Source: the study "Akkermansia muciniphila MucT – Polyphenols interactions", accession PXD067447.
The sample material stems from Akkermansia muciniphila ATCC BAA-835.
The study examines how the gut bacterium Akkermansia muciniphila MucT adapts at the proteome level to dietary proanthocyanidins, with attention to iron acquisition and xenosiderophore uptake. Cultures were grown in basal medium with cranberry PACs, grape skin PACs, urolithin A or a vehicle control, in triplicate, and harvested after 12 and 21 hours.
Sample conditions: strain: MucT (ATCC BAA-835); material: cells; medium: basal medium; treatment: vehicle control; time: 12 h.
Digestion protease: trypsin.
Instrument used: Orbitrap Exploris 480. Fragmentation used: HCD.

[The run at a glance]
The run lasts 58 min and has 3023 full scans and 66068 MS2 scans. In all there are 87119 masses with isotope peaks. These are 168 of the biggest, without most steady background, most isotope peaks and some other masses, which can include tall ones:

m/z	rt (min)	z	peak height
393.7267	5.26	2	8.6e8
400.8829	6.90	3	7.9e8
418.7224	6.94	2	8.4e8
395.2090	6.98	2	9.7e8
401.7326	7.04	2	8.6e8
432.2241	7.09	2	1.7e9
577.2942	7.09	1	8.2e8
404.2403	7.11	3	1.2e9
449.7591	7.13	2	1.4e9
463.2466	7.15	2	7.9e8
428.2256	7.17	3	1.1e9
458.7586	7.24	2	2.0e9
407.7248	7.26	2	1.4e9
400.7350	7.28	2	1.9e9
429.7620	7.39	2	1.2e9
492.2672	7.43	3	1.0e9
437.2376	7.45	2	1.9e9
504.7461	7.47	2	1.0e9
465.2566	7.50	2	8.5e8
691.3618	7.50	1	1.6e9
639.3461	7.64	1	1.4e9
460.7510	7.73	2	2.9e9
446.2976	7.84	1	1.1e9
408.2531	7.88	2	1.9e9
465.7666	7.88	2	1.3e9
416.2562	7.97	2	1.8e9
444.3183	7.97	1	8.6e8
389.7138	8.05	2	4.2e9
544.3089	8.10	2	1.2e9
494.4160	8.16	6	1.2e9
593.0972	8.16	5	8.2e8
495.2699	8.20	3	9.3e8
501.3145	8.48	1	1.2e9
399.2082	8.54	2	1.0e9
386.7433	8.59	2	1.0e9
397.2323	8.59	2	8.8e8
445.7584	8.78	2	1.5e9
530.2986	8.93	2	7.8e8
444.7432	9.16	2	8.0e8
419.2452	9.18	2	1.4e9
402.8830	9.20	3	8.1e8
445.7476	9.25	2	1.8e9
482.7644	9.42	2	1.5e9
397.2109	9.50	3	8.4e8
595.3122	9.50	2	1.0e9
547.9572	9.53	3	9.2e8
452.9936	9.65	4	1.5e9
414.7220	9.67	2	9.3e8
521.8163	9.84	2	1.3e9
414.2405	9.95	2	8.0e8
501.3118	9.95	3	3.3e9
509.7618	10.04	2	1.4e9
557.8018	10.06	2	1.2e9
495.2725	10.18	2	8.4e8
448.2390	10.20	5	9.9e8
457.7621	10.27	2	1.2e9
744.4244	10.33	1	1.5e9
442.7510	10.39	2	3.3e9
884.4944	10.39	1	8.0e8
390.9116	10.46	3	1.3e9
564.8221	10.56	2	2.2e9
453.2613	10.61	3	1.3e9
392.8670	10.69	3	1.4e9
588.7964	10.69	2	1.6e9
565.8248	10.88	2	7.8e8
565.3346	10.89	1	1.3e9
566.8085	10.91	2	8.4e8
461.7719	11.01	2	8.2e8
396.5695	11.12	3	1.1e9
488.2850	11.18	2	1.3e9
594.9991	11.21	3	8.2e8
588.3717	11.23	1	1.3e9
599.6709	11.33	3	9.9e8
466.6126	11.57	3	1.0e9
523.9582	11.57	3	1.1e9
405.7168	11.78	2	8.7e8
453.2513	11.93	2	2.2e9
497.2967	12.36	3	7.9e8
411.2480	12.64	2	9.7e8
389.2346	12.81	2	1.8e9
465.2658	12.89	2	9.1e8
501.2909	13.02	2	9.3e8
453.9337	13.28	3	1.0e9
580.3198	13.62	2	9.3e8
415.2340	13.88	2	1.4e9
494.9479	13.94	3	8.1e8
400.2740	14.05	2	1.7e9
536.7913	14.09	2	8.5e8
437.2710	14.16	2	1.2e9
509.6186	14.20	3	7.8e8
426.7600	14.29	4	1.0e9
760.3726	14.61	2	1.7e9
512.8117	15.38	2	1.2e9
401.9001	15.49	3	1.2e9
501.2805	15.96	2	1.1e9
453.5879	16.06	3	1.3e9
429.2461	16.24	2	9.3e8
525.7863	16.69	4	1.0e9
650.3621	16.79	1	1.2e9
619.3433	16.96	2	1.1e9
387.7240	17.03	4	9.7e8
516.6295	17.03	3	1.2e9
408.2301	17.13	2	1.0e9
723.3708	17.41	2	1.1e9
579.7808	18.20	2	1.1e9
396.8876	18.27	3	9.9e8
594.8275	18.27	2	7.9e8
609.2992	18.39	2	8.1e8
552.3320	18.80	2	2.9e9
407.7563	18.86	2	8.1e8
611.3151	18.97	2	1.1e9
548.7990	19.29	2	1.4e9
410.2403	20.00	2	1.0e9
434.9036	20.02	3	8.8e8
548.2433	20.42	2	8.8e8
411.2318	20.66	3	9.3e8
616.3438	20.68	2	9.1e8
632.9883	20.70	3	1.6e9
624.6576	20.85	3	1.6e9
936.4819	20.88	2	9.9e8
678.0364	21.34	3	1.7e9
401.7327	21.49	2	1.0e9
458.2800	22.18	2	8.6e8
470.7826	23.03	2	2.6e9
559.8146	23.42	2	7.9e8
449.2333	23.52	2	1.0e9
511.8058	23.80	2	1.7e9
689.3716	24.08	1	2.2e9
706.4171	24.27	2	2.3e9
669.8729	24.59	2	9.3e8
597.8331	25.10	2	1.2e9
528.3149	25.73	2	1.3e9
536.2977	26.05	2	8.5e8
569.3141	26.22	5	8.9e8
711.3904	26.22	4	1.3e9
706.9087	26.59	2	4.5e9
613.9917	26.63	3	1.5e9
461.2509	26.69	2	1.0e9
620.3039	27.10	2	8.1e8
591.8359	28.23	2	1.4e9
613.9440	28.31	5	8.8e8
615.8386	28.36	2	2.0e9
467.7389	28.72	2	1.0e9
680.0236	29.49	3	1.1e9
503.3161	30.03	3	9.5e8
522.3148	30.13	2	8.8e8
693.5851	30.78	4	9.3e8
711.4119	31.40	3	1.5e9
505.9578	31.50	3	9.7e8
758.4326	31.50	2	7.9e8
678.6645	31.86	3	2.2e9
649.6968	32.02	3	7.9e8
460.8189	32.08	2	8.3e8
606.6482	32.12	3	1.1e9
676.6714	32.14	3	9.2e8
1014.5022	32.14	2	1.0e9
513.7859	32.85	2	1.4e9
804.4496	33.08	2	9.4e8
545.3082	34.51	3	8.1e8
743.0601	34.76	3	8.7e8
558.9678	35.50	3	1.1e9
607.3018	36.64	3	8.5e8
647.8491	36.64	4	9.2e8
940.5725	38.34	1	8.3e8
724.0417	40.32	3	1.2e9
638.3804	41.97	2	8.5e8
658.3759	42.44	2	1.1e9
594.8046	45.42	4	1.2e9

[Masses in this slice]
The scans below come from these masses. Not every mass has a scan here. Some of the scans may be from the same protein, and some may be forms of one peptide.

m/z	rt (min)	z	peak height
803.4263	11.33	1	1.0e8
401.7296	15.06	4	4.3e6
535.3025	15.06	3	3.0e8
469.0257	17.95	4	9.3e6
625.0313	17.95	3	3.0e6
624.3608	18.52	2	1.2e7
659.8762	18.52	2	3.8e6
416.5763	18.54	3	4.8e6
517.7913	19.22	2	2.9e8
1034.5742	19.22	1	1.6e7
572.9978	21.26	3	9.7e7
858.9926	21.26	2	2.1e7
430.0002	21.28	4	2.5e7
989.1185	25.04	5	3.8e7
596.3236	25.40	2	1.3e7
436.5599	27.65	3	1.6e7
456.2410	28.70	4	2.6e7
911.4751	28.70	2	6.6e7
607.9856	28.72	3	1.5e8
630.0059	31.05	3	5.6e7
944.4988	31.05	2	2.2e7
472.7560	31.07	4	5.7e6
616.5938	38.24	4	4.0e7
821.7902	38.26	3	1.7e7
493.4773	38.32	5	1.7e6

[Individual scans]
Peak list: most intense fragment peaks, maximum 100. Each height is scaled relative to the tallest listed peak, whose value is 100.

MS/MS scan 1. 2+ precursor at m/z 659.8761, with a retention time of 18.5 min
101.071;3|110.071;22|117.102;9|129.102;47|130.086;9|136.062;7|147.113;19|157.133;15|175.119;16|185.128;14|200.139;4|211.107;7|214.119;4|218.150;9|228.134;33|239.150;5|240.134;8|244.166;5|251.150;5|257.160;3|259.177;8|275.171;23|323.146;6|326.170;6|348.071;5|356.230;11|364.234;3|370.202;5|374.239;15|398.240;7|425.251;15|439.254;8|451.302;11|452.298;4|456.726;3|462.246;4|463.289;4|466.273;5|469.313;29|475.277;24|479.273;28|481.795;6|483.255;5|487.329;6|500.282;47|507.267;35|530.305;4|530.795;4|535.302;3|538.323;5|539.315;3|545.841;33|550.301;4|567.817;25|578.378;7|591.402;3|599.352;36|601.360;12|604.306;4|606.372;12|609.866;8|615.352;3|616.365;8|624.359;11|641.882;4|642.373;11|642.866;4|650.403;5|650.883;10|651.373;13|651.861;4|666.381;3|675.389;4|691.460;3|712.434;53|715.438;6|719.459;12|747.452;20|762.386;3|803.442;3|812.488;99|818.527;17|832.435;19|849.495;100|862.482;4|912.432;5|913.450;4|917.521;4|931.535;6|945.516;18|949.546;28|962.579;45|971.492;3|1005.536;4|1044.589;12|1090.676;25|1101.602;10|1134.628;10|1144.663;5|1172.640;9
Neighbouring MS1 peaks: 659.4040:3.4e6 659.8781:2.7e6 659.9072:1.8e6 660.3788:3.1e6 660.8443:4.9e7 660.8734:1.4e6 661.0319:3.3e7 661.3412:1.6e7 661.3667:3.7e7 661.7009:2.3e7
Candidate sequences:
- ALGQHPVEIVGAK - secure, 99%
Protein: Ketol-acid reductoisomerase (NADP(+)) (ilvC, B2URB8)
Annotation:
101.071 imm(Q)
110.071 imm(H)
129.102 y1-H2O
130.086 y1-NH3
147.113 y1
157.133 a2
185.128 b2
200.139 y2-H2O
218.150 y2
228.134 int VGA
257.160 y3-H2O
275.171 y3
323.146 int GQH
326.170 int PVE
356.230 y4-H2O
374.239 y4
439.254 int PVEI
462.246 int QHPV
466.273 y9-H2O^2
475.277 y9^2
479.273 a5
487.329 y5
507.267 b5
530.305 y10-H2O^2
530.795 y10-NH3^2
538.323 int PVEIV
567.817 y11^2
615.352 y12-H2O^2
616.365 y6
624.359 y12^2
715.438 y7
812.488 y8
832.435 b8
917.521 a9
931.535 y9-H2O
945.516 b9
949.546 y9
1044.589 b10
1101.602 b11
1134.628 y11
1172.640 b12

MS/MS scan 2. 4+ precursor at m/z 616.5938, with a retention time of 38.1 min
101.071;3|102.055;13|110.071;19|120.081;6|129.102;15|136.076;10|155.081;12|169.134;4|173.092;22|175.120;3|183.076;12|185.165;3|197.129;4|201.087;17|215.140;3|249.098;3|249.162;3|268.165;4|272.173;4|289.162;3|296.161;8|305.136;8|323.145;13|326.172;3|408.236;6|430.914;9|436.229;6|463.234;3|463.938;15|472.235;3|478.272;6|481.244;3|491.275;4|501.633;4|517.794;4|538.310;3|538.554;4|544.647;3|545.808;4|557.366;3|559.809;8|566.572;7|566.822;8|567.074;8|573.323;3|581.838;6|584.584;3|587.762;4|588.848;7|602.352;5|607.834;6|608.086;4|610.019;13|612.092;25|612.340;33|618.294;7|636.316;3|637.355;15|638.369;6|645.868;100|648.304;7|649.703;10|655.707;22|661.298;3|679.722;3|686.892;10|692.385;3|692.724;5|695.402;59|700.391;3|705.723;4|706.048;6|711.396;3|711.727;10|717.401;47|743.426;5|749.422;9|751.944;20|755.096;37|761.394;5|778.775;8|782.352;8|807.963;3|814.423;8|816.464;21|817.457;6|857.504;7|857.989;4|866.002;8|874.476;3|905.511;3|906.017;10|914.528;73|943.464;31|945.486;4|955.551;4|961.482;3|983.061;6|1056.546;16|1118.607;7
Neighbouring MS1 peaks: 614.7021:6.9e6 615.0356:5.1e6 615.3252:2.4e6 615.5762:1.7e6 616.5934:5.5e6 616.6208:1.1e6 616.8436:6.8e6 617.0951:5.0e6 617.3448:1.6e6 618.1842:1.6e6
Candidate sequences:
- EALGQHPVEIVGAKIRSLFERN - secure, 99%
Protein: Ketol-acid reductoisomerase (NADP(+)) (ilvC, B2URB8)
Annotation:
101.071 imm(Q)
102.055 a1
110.071 imm(H)
120.081 imm(F)
169.134 int PV-CO
173.092 a2
183.076 b2-H2O
197.129 int PV
201.087 b2
289.162 y2
296.161 b3-H2O
323.145 int GQH
326.172 int PVE
430.914 y11^3
436.229 int LGQH
463.234 int HPVE
463.938 y12^3
472.235 b9-H2O^2
481.244 b9^2
501.633 y13^3
517.794 y8^2
544.647 y14^3
566.572 y20^4
566.822 y20^4 M+1
567.074 y20^4 M+2
573.323 y9-NH3^2
581.838 y9^2
610.019 y16^3
612.092 parent-H2O^4
612.340 parent-NH3^4
618.294 b6-H2O
636.316 b6
637.355 y11-NH3^2
645.868 y11^2
655.707 y17^3
686.892 y12-NH3^2
695.402 y12^2
717.401 y19^3
743.426 y13-NH3^2
751.944 y13^2
755.096 y20^3
778.775 y21^3
807.963 y14-NH3^2
814.423 b8-H2O
816.464 y14^2
866.002 y15^2
905.511 y16-H2O^2
906.017 y16-NH3^2
914.528 y16^2
943.464 b9-H2O
961.482 b9
983.061 y17^2
1056.546 b10-H2O

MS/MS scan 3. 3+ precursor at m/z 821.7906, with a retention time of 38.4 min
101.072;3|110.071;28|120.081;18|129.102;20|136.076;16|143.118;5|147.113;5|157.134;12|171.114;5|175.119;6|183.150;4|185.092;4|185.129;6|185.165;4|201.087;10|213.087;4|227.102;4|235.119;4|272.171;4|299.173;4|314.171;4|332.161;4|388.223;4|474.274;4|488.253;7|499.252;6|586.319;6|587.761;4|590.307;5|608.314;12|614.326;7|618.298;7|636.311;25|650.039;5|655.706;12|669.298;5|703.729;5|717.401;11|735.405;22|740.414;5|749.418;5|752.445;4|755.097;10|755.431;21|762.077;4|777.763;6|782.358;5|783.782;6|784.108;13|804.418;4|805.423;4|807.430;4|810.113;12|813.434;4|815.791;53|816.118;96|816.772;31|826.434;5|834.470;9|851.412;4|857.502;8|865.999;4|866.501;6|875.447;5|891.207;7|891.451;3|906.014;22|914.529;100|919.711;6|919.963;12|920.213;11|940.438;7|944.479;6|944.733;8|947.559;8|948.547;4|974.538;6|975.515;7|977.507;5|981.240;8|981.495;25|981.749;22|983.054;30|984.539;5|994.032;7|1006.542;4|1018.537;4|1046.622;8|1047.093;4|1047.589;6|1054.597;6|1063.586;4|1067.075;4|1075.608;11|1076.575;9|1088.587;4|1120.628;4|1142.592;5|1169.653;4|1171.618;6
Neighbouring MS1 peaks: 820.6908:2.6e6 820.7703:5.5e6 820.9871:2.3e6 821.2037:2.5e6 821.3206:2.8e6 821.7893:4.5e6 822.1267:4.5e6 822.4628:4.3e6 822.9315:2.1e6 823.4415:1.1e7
The same neutral mass as scan 2, at another charge and at about the same time. The peaks in common include scan 2's b2, b6, y15^2, y16^2, y17^2, y19^3 and y20^3.
Candidate sequences:
- EALGQHPVEIVGAKIRSLFERN - probable, 90%
Protein: Ketol-acid reductoisomerase (NADP(+)) (ilvC, B2URB8)
Annotation:
101.072 imm(Q)
110.071 imm(H)
120.081 imm(F)
143.118 int LG-CO
157.134 int AL-CO
171.114 int LG
185.129 int AL
201.087 b2
235.119 int HP
299.173 int LGQ
314.171 b3
499.252 b5
608.314 a6
618.298 b6-H2O
636.311 b6
717.401 y19^3
755.097 y20^3
755.431 y20^3 M+1
815.791 parent-H2O^3
816.118 parent-NH3^3
865.999 y15^2
866.501 y15^2 M+1
906.014 y16-NH3^2
914.529 y16^2
974.538 y17-NH3^2
983.054 y17^2
1047.093 y18^2
1047.589 y18^2 M+1
1067.075 y19-NH3^2
1075.608 y19^2

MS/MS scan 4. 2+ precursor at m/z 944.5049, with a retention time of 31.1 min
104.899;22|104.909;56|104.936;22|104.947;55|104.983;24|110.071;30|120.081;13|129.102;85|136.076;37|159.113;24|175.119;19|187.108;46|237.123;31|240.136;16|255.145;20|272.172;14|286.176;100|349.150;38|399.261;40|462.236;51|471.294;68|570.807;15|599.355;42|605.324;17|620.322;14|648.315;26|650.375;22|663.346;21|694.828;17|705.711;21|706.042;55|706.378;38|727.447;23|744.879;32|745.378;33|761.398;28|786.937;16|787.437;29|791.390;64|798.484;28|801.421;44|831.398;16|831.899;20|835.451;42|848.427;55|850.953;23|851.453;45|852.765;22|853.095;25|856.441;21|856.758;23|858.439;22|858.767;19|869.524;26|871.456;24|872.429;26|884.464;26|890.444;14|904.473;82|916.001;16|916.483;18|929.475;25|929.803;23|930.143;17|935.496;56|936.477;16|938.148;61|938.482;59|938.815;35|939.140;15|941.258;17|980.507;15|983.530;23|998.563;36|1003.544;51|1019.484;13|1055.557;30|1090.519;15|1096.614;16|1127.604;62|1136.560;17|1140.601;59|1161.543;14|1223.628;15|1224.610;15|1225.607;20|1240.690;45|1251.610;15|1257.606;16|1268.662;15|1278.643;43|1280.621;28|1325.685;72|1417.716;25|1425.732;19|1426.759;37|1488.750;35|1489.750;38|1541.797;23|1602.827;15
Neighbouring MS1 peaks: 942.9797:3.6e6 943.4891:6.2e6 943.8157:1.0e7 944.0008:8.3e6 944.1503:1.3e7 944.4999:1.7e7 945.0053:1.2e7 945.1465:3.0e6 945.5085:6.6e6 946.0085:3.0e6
Candidate sequences:
- FAKDWLEEAAKGAPNLK - secure, 99%
Protein: Ketol-acid reductoisomerase (NADP(+)) (ilvC, B2URB8)
Annotation:
120.081 imm(F)
129.102 y1-H2O
462.236 b4
471.294 y4
599.355 y6
620.322 a5
648.315 b5
727.447 y7
761.398 b6
798.484 y8
835.451 y15^2
869.524 y9
871.456 b16^2
872.429 b7-H2O
890.444 b7
935.496 parent-H2O^2
998.563 y10
1019.484 b8
1090.519 b9
1127.604 y11
1240.690 y12
1417.716 b13
1426.759 y13
1541.797 y14

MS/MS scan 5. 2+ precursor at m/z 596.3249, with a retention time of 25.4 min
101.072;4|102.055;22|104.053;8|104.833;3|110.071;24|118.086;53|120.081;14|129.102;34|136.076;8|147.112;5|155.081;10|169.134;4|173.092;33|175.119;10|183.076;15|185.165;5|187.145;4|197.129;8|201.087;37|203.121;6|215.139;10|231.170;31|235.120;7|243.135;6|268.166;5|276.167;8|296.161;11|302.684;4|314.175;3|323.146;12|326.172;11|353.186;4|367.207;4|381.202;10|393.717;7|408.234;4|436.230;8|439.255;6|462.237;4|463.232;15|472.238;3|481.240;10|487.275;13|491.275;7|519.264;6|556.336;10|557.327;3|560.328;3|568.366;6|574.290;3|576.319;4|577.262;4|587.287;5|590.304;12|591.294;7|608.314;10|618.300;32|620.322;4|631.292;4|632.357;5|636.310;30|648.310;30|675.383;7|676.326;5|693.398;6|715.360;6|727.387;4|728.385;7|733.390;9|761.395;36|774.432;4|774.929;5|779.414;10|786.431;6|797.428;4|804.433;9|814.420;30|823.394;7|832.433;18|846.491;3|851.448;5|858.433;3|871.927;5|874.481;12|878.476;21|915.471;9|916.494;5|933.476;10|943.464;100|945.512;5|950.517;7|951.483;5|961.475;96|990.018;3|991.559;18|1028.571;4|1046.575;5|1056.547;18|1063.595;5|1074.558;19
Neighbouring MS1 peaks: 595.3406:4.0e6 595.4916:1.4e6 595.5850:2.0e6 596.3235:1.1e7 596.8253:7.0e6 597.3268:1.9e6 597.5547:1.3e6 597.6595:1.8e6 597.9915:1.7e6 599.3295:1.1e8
Against scan 2, this peptide measures about 1271.71 Da lighter. Shared peaks include that scan's b2, b6, b9 and b9^2.
Candidate sequences:
- EALGQHPVEIV - secure, 99%
Protein: Ketol-acid reductoisomerase (NADP(+)) (ilvC, B2URB8)
Annotation:
101.072 imm(Q)
102.055 a1
110.071 imm(H)
118.086 y1
169.134 int PV-CO
173.092 a2
183.076 b2-H2O
197.129 int PV
201.087 b2
215.139 int EI-CO
231.170 y2
235.120 int HP
243.135 int EI
296.161 b3-H2O
314.175 b3
323.146 int GQH
326.172 int PVE
353.186 b4-H2O
436.230 int LGQH
439.255 int PVEI
463.232 int HPVE
472.238 b9-H2O^2
481.240 b9^2
487.275 y9-H2O^2
556.336 y5
608.314 a6
618.300 b6-H2O
636.310 b6
675.383 y6-H2O
693.398 y6
715.360 b7-H2O
804.433 y7-NH3
814.420 b8-H2O
832.433 b8
878.476 y8
933.476 a9
943.464 b9-H2O
961.475 b9
991.559 y9
1056.547 b10-H2O
1074.558 b10

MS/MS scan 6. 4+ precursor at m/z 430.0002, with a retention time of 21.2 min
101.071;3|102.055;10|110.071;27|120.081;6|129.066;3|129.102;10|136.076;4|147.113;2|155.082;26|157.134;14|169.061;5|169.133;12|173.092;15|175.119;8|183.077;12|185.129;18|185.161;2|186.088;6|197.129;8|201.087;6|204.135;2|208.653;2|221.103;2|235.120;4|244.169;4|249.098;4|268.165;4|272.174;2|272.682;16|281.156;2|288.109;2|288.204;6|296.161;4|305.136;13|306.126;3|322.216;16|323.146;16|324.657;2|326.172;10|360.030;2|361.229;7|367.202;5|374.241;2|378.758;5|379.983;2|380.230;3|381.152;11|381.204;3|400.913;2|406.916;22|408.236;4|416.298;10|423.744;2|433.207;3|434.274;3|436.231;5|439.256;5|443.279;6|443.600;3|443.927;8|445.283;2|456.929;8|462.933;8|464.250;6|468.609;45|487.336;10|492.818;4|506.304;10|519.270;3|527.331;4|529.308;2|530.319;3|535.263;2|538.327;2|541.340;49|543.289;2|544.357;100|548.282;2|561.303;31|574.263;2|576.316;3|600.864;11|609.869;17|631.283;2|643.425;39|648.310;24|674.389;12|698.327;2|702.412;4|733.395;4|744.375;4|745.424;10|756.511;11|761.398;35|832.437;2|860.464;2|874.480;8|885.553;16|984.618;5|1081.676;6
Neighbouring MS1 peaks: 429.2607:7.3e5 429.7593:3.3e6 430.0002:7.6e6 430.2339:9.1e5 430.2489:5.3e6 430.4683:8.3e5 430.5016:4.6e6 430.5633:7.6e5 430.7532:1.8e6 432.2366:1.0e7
Against scan 5, the neutral mass is about 525.34 Da heavier. Recurring here: that scan's b2 and b8. Moved by the same mass: that scan's y1 to 643.425 (y6 here), y2 to 756.511 (y7 here), y5 to 1081.676 (y10 here).
Candidate sequences:
- EALGQHPVEIVGAKIR - secure, 99%
Protein: Ketol-acid reductoisomerase (NADP(+)) (ilvC, B2URB8)
Annotation:
101.071 imm(Q)
102.055 a1
110.071 imm(H)
129.066 int GA
157.134 int AL-CO
169.133 int PV-CO
173.092 a2
175.119 y1
183.077 b2-H2O
185.129 int AL
186.088 int GQ
197.129 int PV
201.087 b2
208.653 y3^2
235.120 int HP
244.169 y4^2
272.682 y5^2
288.204 y2
296.161 b3-H2O
322.216 y6^2
323.146 int GQH
326.172 int PVE
361.229 y10^3
378.758 y7^2
379.983 y14^4
380.230 y14^4 M+1
406.916 y11^3
416.298 y3
434.274 y8-H2O^2
436.231 int LGQH
439.256 int PVEI
443.279 y8^2
468.609 y13^3
487.336 y4
492.818 y9^2
506.304 y14^3
527.331 y5-NH3
538.327 int PVEIV
541.340 y10^2
544.357 y5
600.864 y11-H2O^2
609.869 y11^2
643.425 y6
702.412 y13^2
756.511 y7
832.437 b8
885.553 y8
984.618 y9
1081.676 y10

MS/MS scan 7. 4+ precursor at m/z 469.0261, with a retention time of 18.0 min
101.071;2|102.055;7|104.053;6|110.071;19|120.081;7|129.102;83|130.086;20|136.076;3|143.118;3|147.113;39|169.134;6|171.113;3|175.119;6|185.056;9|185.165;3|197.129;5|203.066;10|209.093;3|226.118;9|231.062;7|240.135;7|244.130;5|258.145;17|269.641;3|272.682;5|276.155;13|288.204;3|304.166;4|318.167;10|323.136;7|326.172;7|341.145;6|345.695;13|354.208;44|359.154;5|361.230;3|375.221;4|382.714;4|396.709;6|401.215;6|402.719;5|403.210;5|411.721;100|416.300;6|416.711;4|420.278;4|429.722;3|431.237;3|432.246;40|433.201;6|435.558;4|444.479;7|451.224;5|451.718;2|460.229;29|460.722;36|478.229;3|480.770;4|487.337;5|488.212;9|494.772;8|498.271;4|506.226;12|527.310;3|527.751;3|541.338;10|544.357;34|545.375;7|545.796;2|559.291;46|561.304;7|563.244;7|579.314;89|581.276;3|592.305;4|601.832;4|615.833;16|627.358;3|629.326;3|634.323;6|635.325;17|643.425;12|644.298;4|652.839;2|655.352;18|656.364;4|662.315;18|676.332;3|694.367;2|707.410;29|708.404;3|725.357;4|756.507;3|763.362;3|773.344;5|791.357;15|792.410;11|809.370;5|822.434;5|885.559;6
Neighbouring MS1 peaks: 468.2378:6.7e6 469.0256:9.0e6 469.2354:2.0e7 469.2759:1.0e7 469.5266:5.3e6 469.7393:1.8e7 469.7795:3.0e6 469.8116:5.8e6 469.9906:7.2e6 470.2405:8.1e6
Compared with scan 6, this peptide measures about 156.10 Da heavier. Shared peaks include scan 6's y4, y5, y5^2, y6, y7, y8, y10^2 and y10^3.
Candidate sequences:
- REALGQHPVEIVGAKIR - secure, 99%
Protein: Ketol-acid reductoisomerase (NADP(+)) (ilvC, B2URB8)
Annotation:
101.071 imm(Q)
102.055 imm(E)
110.071 imm(H)
175.119 y1
272.682 y5^2
288.204 y2
361.230 y10^3
396.709 b7^2
416.300 y3
487.337 y4
494.772 b9^2
541.338 y10^2
544.357 y5
559.291 b10^2
615.833 b11^2
627.358 a6
643.425 y6
655.352 b6
656.364 b12-H2O^2
756.507 y7
792.410 b7
885.559 y8

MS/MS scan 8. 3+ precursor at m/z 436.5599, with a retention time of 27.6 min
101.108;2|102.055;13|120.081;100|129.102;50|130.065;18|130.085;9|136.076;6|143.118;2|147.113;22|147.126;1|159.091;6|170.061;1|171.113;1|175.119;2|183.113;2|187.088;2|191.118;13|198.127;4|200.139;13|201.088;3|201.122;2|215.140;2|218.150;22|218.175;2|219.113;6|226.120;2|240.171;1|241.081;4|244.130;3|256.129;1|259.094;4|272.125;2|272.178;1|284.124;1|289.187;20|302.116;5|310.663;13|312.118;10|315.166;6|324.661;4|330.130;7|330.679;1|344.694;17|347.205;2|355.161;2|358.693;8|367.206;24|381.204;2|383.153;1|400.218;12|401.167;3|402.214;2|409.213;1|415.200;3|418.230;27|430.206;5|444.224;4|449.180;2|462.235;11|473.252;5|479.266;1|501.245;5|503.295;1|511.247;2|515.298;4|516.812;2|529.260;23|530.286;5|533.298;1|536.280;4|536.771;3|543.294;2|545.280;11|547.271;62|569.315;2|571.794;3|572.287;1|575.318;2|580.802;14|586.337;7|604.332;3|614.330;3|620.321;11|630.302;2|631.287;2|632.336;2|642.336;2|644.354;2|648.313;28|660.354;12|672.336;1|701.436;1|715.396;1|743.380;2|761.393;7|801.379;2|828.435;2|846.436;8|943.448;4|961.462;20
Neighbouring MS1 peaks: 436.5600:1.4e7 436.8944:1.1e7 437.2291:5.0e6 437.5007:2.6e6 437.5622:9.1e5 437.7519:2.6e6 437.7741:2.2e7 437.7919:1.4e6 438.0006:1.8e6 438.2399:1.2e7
Against scan 4, the neutral mass is about 580.34 Da lighter. Shared peaks include scan 4's b4, b5 and b6. Moved by the same mass: scan 4's y7 to 147.113 (y1 here), y8 to 218.150 (y2 here), y9 to 289.187 (y3 here), y10 to 418.230 (y4 here), y11 to 547.271 (y5 here).
Candidate sequences:
- FAKDWLEEAAK - secure, 99%
Protein: Ketol-acid reductoisomerase (NADP(+)) (ilvC, B2URB8)
Annotation:
101.108 imm(K)
102.055 imm(E)
120.081 imm(F)
129.102 y1-H2O
130.085 y1-NH3
147.113 y1
159.091 imm(W)
191.118 a2
200.139 y2-H2O
201.088 int EA
201.122 y2-NH3
218.150 y2
219.113 b2
241.081 int EE-H2O
244.130 int KD
259.094 int EE
272.125 int EAA
289.187 y3
302.116 int DW
312.118 int EEA-H2O
315.166 int AKD
324.661 b5^2
330.130 int EEA
330.679 y6^2
347.205 b3
381.204 b6^2
400.218 y4-H2O
401.167 int EEAA
415.200 int DWL
418.230 y4
430.206 int KDW
444.224 b4-H2O
462.235 b4
501.245 b8-H2O^2
529.260 y5-H2O
536.280 y9-H2O^2
536.771 y9-NH3^2
543.294 int KDWL
545.280 y9^2
547.271 y5
571.794 y10-H2O^2
580.802 y10^2
620.321 a5
630.302 b5-H2O
631.287 b5-NH3
648.313 b5
660.354 y6
743.380 b6-H2O
761.393 b6
846.436 y7
943.448 y8-H2O
961.462 y8

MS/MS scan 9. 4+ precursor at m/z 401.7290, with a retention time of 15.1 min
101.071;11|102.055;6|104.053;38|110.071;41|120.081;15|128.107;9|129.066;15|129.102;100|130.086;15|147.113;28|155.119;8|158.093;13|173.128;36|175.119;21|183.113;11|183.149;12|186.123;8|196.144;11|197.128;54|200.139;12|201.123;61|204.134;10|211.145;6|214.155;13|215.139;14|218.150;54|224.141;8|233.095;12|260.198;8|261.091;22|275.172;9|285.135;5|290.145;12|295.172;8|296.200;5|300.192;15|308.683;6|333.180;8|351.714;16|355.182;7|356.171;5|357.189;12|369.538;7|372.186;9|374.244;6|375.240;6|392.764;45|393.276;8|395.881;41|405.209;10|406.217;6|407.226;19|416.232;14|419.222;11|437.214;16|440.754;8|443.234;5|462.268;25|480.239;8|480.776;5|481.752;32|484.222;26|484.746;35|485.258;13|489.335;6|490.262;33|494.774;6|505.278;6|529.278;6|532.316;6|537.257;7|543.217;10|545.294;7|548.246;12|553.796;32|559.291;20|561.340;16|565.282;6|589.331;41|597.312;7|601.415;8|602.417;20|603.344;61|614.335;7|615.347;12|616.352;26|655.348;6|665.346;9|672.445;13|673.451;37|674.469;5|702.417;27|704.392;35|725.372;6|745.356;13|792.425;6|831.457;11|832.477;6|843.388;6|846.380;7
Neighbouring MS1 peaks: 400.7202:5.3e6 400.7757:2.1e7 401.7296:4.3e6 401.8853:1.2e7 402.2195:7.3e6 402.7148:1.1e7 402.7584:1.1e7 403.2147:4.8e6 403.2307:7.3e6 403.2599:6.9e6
Compared with scan 7, this peptide measures about 269.19 Da lighter. The peaks in common include that scan's b6, b7, b9^2 and b10^2. Shifted by that mass: that scan's y3 to 147.113 (y1 here), y4 to 218.150 (y2 here), y5 to 275.172 (y3 here), y6 to 374.244 (y4 here).
Candidate sequences:
- REALGQHPVEIVGAK - secure, 99%
Protein: Ketol-acid reductoisomerase (NADP(+)) (ilvC, B2URB8)
Annotation:
101.071 imm(Q)
102.055 imm(E)
110.071 imm(H)
129.102 y1-H2O
130.086 y1-NH3
147.113 y1
200.139 y2-H2O
201.123 y2-NH3
218.150 y2
275.172 y3
308.683 y6^2
357.189 b3
374.244 y4
494.774 b9^2
559.291 b10^2
615.347 y12-H2O^2
655.348 b6
792.425 b7
Probably co-isolated: QIMELGAKDAK (3+, m/z 401.88): y3 333.180, y6 589.331, y7 702.417, y8 831.457

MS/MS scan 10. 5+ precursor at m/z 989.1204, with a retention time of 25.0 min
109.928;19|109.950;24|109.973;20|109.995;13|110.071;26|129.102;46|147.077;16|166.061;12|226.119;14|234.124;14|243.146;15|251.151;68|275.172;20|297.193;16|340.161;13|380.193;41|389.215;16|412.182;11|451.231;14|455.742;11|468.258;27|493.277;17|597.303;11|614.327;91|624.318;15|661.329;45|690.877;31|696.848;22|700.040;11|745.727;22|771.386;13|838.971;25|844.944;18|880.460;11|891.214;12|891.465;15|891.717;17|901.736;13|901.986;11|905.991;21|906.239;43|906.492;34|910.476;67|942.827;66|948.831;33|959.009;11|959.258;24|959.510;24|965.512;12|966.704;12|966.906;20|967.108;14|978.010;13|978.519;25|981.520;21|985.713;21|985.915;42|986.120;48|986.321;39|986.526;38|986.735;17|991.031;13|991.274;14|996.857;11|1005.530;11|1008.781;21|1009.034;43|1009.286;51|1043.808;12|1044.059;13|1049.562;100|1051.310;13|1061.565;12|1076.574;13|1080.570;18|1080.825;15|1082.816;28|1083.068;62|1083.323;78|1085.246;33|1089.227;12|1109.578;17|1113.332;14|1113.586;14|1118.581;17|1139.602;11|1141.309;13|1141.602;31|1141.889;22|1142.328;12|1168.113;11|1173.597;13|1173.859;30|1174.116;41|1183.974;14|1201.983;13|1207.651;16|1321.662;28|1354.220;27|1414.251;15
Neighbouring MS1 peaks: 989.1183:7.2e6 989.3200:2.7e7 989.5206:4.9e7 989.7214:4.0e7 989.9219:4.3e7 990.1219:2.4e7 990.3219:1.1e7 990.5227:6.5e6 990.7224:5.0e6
Candidate sequences: unassigned

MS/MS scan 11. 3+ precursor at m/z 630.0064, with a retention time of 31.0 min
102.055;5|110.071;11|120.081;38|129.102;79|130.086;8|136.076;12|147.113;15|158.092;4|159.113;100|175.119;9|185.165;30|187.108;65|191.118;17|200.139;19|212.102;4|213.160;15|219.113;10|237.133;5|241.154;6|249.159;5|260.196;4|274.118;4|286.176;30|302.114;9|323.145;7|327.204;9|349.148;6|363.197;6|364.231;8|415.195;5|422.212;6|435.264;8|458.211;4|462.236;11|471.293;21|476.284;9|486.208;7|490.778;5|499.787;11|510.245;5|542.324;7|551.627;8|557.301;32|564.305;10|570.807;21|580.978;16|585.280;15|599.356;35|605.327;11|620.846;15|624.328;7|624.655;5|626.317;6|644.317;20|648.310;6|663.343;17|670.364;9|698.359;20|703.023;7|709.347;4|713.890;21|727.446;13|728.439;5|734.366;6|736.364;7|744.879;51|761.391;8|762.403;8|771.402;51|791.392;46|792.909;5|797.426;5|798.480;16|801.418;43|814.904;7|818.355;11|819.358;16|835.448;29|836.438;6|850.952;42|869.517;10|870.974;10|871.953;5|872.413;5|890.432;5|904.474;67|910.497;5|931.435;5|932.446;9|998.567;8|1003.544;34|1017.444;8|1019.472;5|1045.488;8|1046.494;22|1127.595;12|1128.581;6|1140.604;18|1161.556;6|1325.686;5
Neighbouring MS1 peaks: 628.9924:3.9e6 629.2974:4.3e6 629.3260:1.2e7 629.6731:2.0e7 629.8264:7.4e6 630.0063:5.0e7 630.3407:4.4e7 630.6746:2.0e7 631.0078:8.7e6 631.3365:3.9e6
Same neutral mass as scan 4, at another charge and at about the same time. Shared peaks include scan 4's y4, y6, y7, y8, y9, y10, y11 and y15^2.
Candidate sequences:
- FAKDWLEEAAKGAPNLK - secure, 99%
Protein: Ketol-acid reductoisomerase (NADP(+)) (ilvC, B2URB8)
Annotation:
102.055 imm(E)
120.081 imm(F)
129.102 y1-H2O
130.086 y1-NH3
147.113 y1
191.118 a2
219.113 b2
260.196 y2
364.231 y7^2
415.195 int DWL
435.264 y9^2
462.236 b4
471.293 y4
490.778 y10-H2O^2
499.787 y10^2
510.245 b8^2
542.324 y5
557.301 y15^3
564.305 y11^2
580.978 y16^3
599.356 y6
620.846 y12^2
624.328 parent-NH3^3
648.310 b5
709.347 b13^2
713.890 y13^2
727.446 y7
761.391 b6
762.403 y14-H2O^2
771.402 y14^2
798.480 y8
814.904 b15^2
835.448 y15^2
869.517 y9
870.974 y16^2
872.413 b7-H2O
890.432 b7
998.567 y10
1019.472 b8
1127.595 y11
1161.556 b10

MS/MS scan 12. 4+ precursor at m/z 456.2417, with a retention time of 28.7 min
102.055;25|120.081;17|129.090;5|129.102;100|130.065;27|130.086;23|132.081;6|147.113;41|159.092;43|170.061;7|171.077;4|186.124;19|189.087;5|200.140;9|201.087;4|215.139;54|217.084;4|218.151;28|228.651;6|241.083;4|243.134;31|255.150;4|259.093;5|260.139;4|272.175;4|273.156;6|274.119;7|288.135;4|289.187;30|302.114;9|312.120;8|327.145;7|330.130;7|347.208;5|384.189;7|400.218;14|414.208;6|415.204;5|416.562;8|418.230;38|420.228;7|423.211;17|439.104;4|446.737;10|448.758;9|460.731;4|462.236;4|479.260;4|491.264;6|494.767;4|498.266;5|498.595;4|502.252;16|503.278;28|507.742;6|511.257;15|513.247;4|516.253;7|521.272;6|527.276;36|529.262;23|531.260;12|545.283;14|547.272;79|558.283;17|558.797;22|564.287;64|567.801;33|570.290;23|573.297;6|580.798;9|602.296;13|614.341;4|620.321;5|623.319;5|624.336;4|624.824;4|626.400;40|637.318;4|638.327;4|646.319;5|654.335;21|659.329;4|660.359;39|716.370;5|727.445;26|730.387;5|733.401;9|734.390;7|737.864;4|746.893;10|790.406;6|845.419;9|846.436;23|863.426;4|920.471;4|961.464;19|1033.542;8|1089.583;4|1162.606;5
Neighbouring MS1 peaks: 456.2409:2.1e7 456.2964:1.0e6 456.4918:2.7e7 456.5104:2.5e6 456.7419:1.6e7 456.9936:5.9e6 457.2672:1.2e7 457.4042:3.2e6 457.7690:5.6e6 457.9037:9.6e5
Against scan 8, this peptide measures about 514.28 Da heavier. Recurring here: scan 8's y3, y4, y5, y6, y7, y8, y9^2 and y10^2.
Candidate sequences:
- IESGKFAKDWLEEAAK - secure, 99%
Protein: Ketol-acid reductoisomerase (NADP(+)) (ilvC, B2URB8)
Annotation:
102.055 imm(E)
120.081 imm(F)
129.102 y1-H2O
130.086 y1-NH3
147.113 y1
159.092 imm(W)
186.124 int GK
189.087 int ES-CO
200.140 y2-H2O
201.087 int EA
215.139 a2
217.084 int ES
218.151 y2
241.083 int EE-H2O
243.134 b2
259.093 int EE
273.156 int SGK
274.119 int DW-CO
289.187 y3
302.114 int DW
312.120 int EEA-H2O
330.130 int EEA
347.208 int KFA
400.218 y4-H2O
418.230 y4
420.228 int SGKF
462.236 int FAKD
479.260 y12^3
498.266 y13^3
527.276 y14^3
529.262 y5-H2O
545.283 y9^2
547.272 y5
570.290 y15^3
580.798 y10^2
654.335 y11^2
660.359 y6
746.893 y13^2
790.406 y14^2
846.436 y7
961.464 y8

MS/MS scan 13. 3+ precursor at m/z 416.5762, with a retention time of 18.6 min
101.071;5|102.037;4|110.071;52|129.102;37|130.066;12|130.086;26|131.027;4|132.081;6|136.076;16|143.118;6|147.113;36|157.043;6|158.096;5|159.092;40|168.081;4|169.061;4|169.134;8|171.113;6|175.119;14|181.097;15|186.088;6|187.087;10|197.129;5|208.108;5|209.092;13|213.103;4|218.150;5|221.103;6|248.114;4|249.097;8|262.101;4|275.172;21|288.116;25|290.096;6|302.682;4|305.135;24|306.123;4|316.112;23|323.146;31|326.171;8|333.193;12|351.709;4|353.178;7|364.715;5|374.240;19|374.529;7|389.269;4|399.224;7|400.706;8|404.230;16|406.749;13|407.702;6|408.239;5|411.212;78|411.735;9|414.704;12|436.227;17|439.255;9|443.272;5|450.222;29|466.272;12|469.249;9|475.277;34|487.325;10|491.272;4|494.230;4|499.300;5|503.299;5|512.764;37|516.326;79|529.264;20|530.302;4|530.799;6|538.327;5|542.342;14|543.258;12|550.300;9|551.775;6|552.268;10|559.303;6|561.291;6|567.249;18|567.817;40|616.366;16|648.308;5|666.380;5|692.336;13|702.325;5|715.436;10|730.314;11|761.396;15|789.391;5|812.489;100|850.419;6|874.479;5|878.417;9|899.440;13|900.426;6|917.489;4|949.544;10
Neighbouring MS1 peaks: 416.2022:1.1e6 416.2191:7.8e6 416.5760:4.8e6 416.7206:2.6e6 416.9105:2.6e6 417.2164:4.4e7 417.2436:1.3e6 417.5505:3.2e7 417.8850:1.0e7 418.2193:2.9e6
Compared with scan 1, the neutral mass is about 71.03 Da lighter. The two peak together, so the shorter may have broken off the longer in the ion source. Shared peaks include scan 1's y4, y5, y6, y7, y8, y9, y9^2 and y11^2. Moved by the same mass: scan 1's b5 to 436.227 (b4 here), b8 to 761.396 (b7 here), b9 to 874.479 (b8 here).
Candidate sequences:
- LGQHPVEIVGAK - secure, 99%
Protein: Ketol-acid reductoisomerase (NADP(+)) (ilvC, B2URB8)
Annotation:
101.071 imm(Q)
110.071 imm(H)
129.102 y1-H2O
130.086 y1-NH3
143.118 a2
147.113 y1
171.113 b2
218.150 y2
275.172 y3
323.146 int GQH
326.171 int PVE
374.240 y4
399.224 int EIVG
406.749 y8^2
408.239 a4
436.227 b4
439.255 int PVEI
466.272 y9-H2O^2
475.277 y9^2
487.325 y5
530.302 y10-H2O^2
530.799 y10-NH3^2
538.327 int PVEIV
559.303 y11-NH3^2
567.817 y11^2
616.366 y6
715.436 y7
761.396 b7
812.489 y8
874.479 b8
949.544 y9

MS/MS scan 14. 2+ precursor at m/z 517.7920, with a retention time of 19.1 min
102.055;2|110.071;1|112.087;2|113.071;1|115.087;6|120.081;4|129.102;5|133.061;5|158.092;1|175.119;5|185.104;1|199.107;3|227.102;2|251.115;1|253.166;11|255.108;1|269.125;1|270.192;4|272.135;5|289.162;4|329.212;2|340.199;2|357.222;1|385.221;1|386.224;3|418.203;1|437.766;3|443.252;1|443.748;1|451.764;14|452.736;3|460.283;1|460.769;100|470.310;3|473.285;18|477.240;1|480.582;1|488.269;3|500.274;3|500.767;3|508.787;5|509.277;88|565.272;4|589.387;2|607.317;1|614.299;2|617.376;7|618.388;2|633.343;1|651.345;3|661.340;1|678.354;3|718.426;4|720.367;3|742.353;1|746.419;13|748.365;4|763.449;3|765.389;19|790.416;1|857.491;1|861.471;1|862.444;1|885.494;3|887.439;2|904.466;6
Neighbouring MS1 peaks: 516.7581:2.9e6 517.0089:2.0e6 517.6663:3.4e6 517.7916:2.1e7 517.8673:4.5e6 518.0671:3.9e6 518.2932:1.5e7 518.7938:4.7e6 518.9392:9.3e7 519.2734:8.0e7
Candidate sequences:
- IRSLFERN - secure, 99%
Protein: Ketol-acid reductoisomerase (NADP(+)) (ilvC, B2URB8)
Annotation:
102.055 imm(E)
112.087 imm(R-NH3)
120.081 imm(F)
133.061 y1
253.166 b2-NH3
270.192 b2
272.135 y2-NH3
289.162 y2
340.199 b3-NH3
357.222 b3
418.203 y3
443.252 b7-NH3^2
451.764 b7^2
452.736 y7-NH3^2
470.310 b4
508.787 parent-H2O^2
509.277 parent-NH3^2
565.272 y4
617.376 b5
678.354 y5
718.426 a6
746.419 b6
748.365 y6-NH3
765.389 y6
885.494 b7-NH3
904.466 y7-NH3

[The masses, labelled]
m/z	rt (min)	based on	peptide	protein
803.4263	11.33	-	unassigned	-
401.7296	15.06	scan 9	REALGQHPVEIVGAK	ilvC
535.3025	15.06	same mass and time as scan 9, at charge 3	REALGQHPVEIVGAK	ilvC
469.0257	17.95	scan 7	REALGQHPVEIVGAKIR	ilvC
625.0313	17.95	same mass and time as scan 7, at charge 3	REALGQHPVEIVGAKIR	ilvC
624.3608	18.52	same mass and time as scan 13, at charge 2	LGQHPVEIVGAK	ilvC
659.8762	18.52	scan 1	ALGQHPVEIVGAK	ilvC
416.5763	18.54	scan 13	LGQHPVEIVGAK	ilvC
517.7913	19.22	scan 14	IRSLFERN	ilvC
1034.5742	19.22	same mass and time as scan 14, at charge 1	IRSLFERN	ilvC
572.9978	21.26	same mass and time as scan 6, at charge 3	EALGQHPVEIVGAKIR	ilvC
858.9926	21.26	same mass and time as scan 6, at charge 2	EALGQHPVEIVGAKIR	ilvC
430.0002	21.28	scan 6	EALGQHPVEIVGAKIR	ilvC
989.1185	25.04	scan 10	unassigned	-
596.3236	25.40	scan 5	EALGQHPVEIV	ilvC
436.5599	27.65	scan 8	FAKDWLEEAAK	ilvC
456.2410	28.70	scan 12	IESGKFAKDWLEEAAK	ilvC
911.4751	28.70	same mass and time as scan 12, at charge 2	IESGKFAKDWLEEAAK	ilvC
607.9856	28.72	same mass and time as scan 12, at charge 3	IESGKFAKDWLEEAAK	ilvC
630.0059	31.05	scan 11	FAKDWLEEAAKGAPNLK	ilvC
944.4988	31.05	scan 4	FAKDWLEEAAKGAPNLK	ilvC
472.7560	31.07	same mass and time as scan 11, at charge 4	FAKDWLEEAAKGAPNLK	ilvC
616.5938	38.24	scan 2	EALGQHPVEIVGAKIRSLFERN	ilvC
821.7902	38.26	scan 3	EALGQHPVEIVGAKIRSLFERN	ilvC
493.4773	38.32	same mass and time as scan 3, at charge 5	EALGQHPVEIVGAKIRSLFERN	ilvC

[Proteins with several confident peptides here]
- Scans 1, 2, 3, 4, 5, 6, 7, 8, 9, 11, 12, 13 and 14: 11 peptides of Ketol-acid reductoisomerase (NADP(+)) (ilvC, B2URB8). These scans cover residues 280-301 and 304-326 of its 326 residues.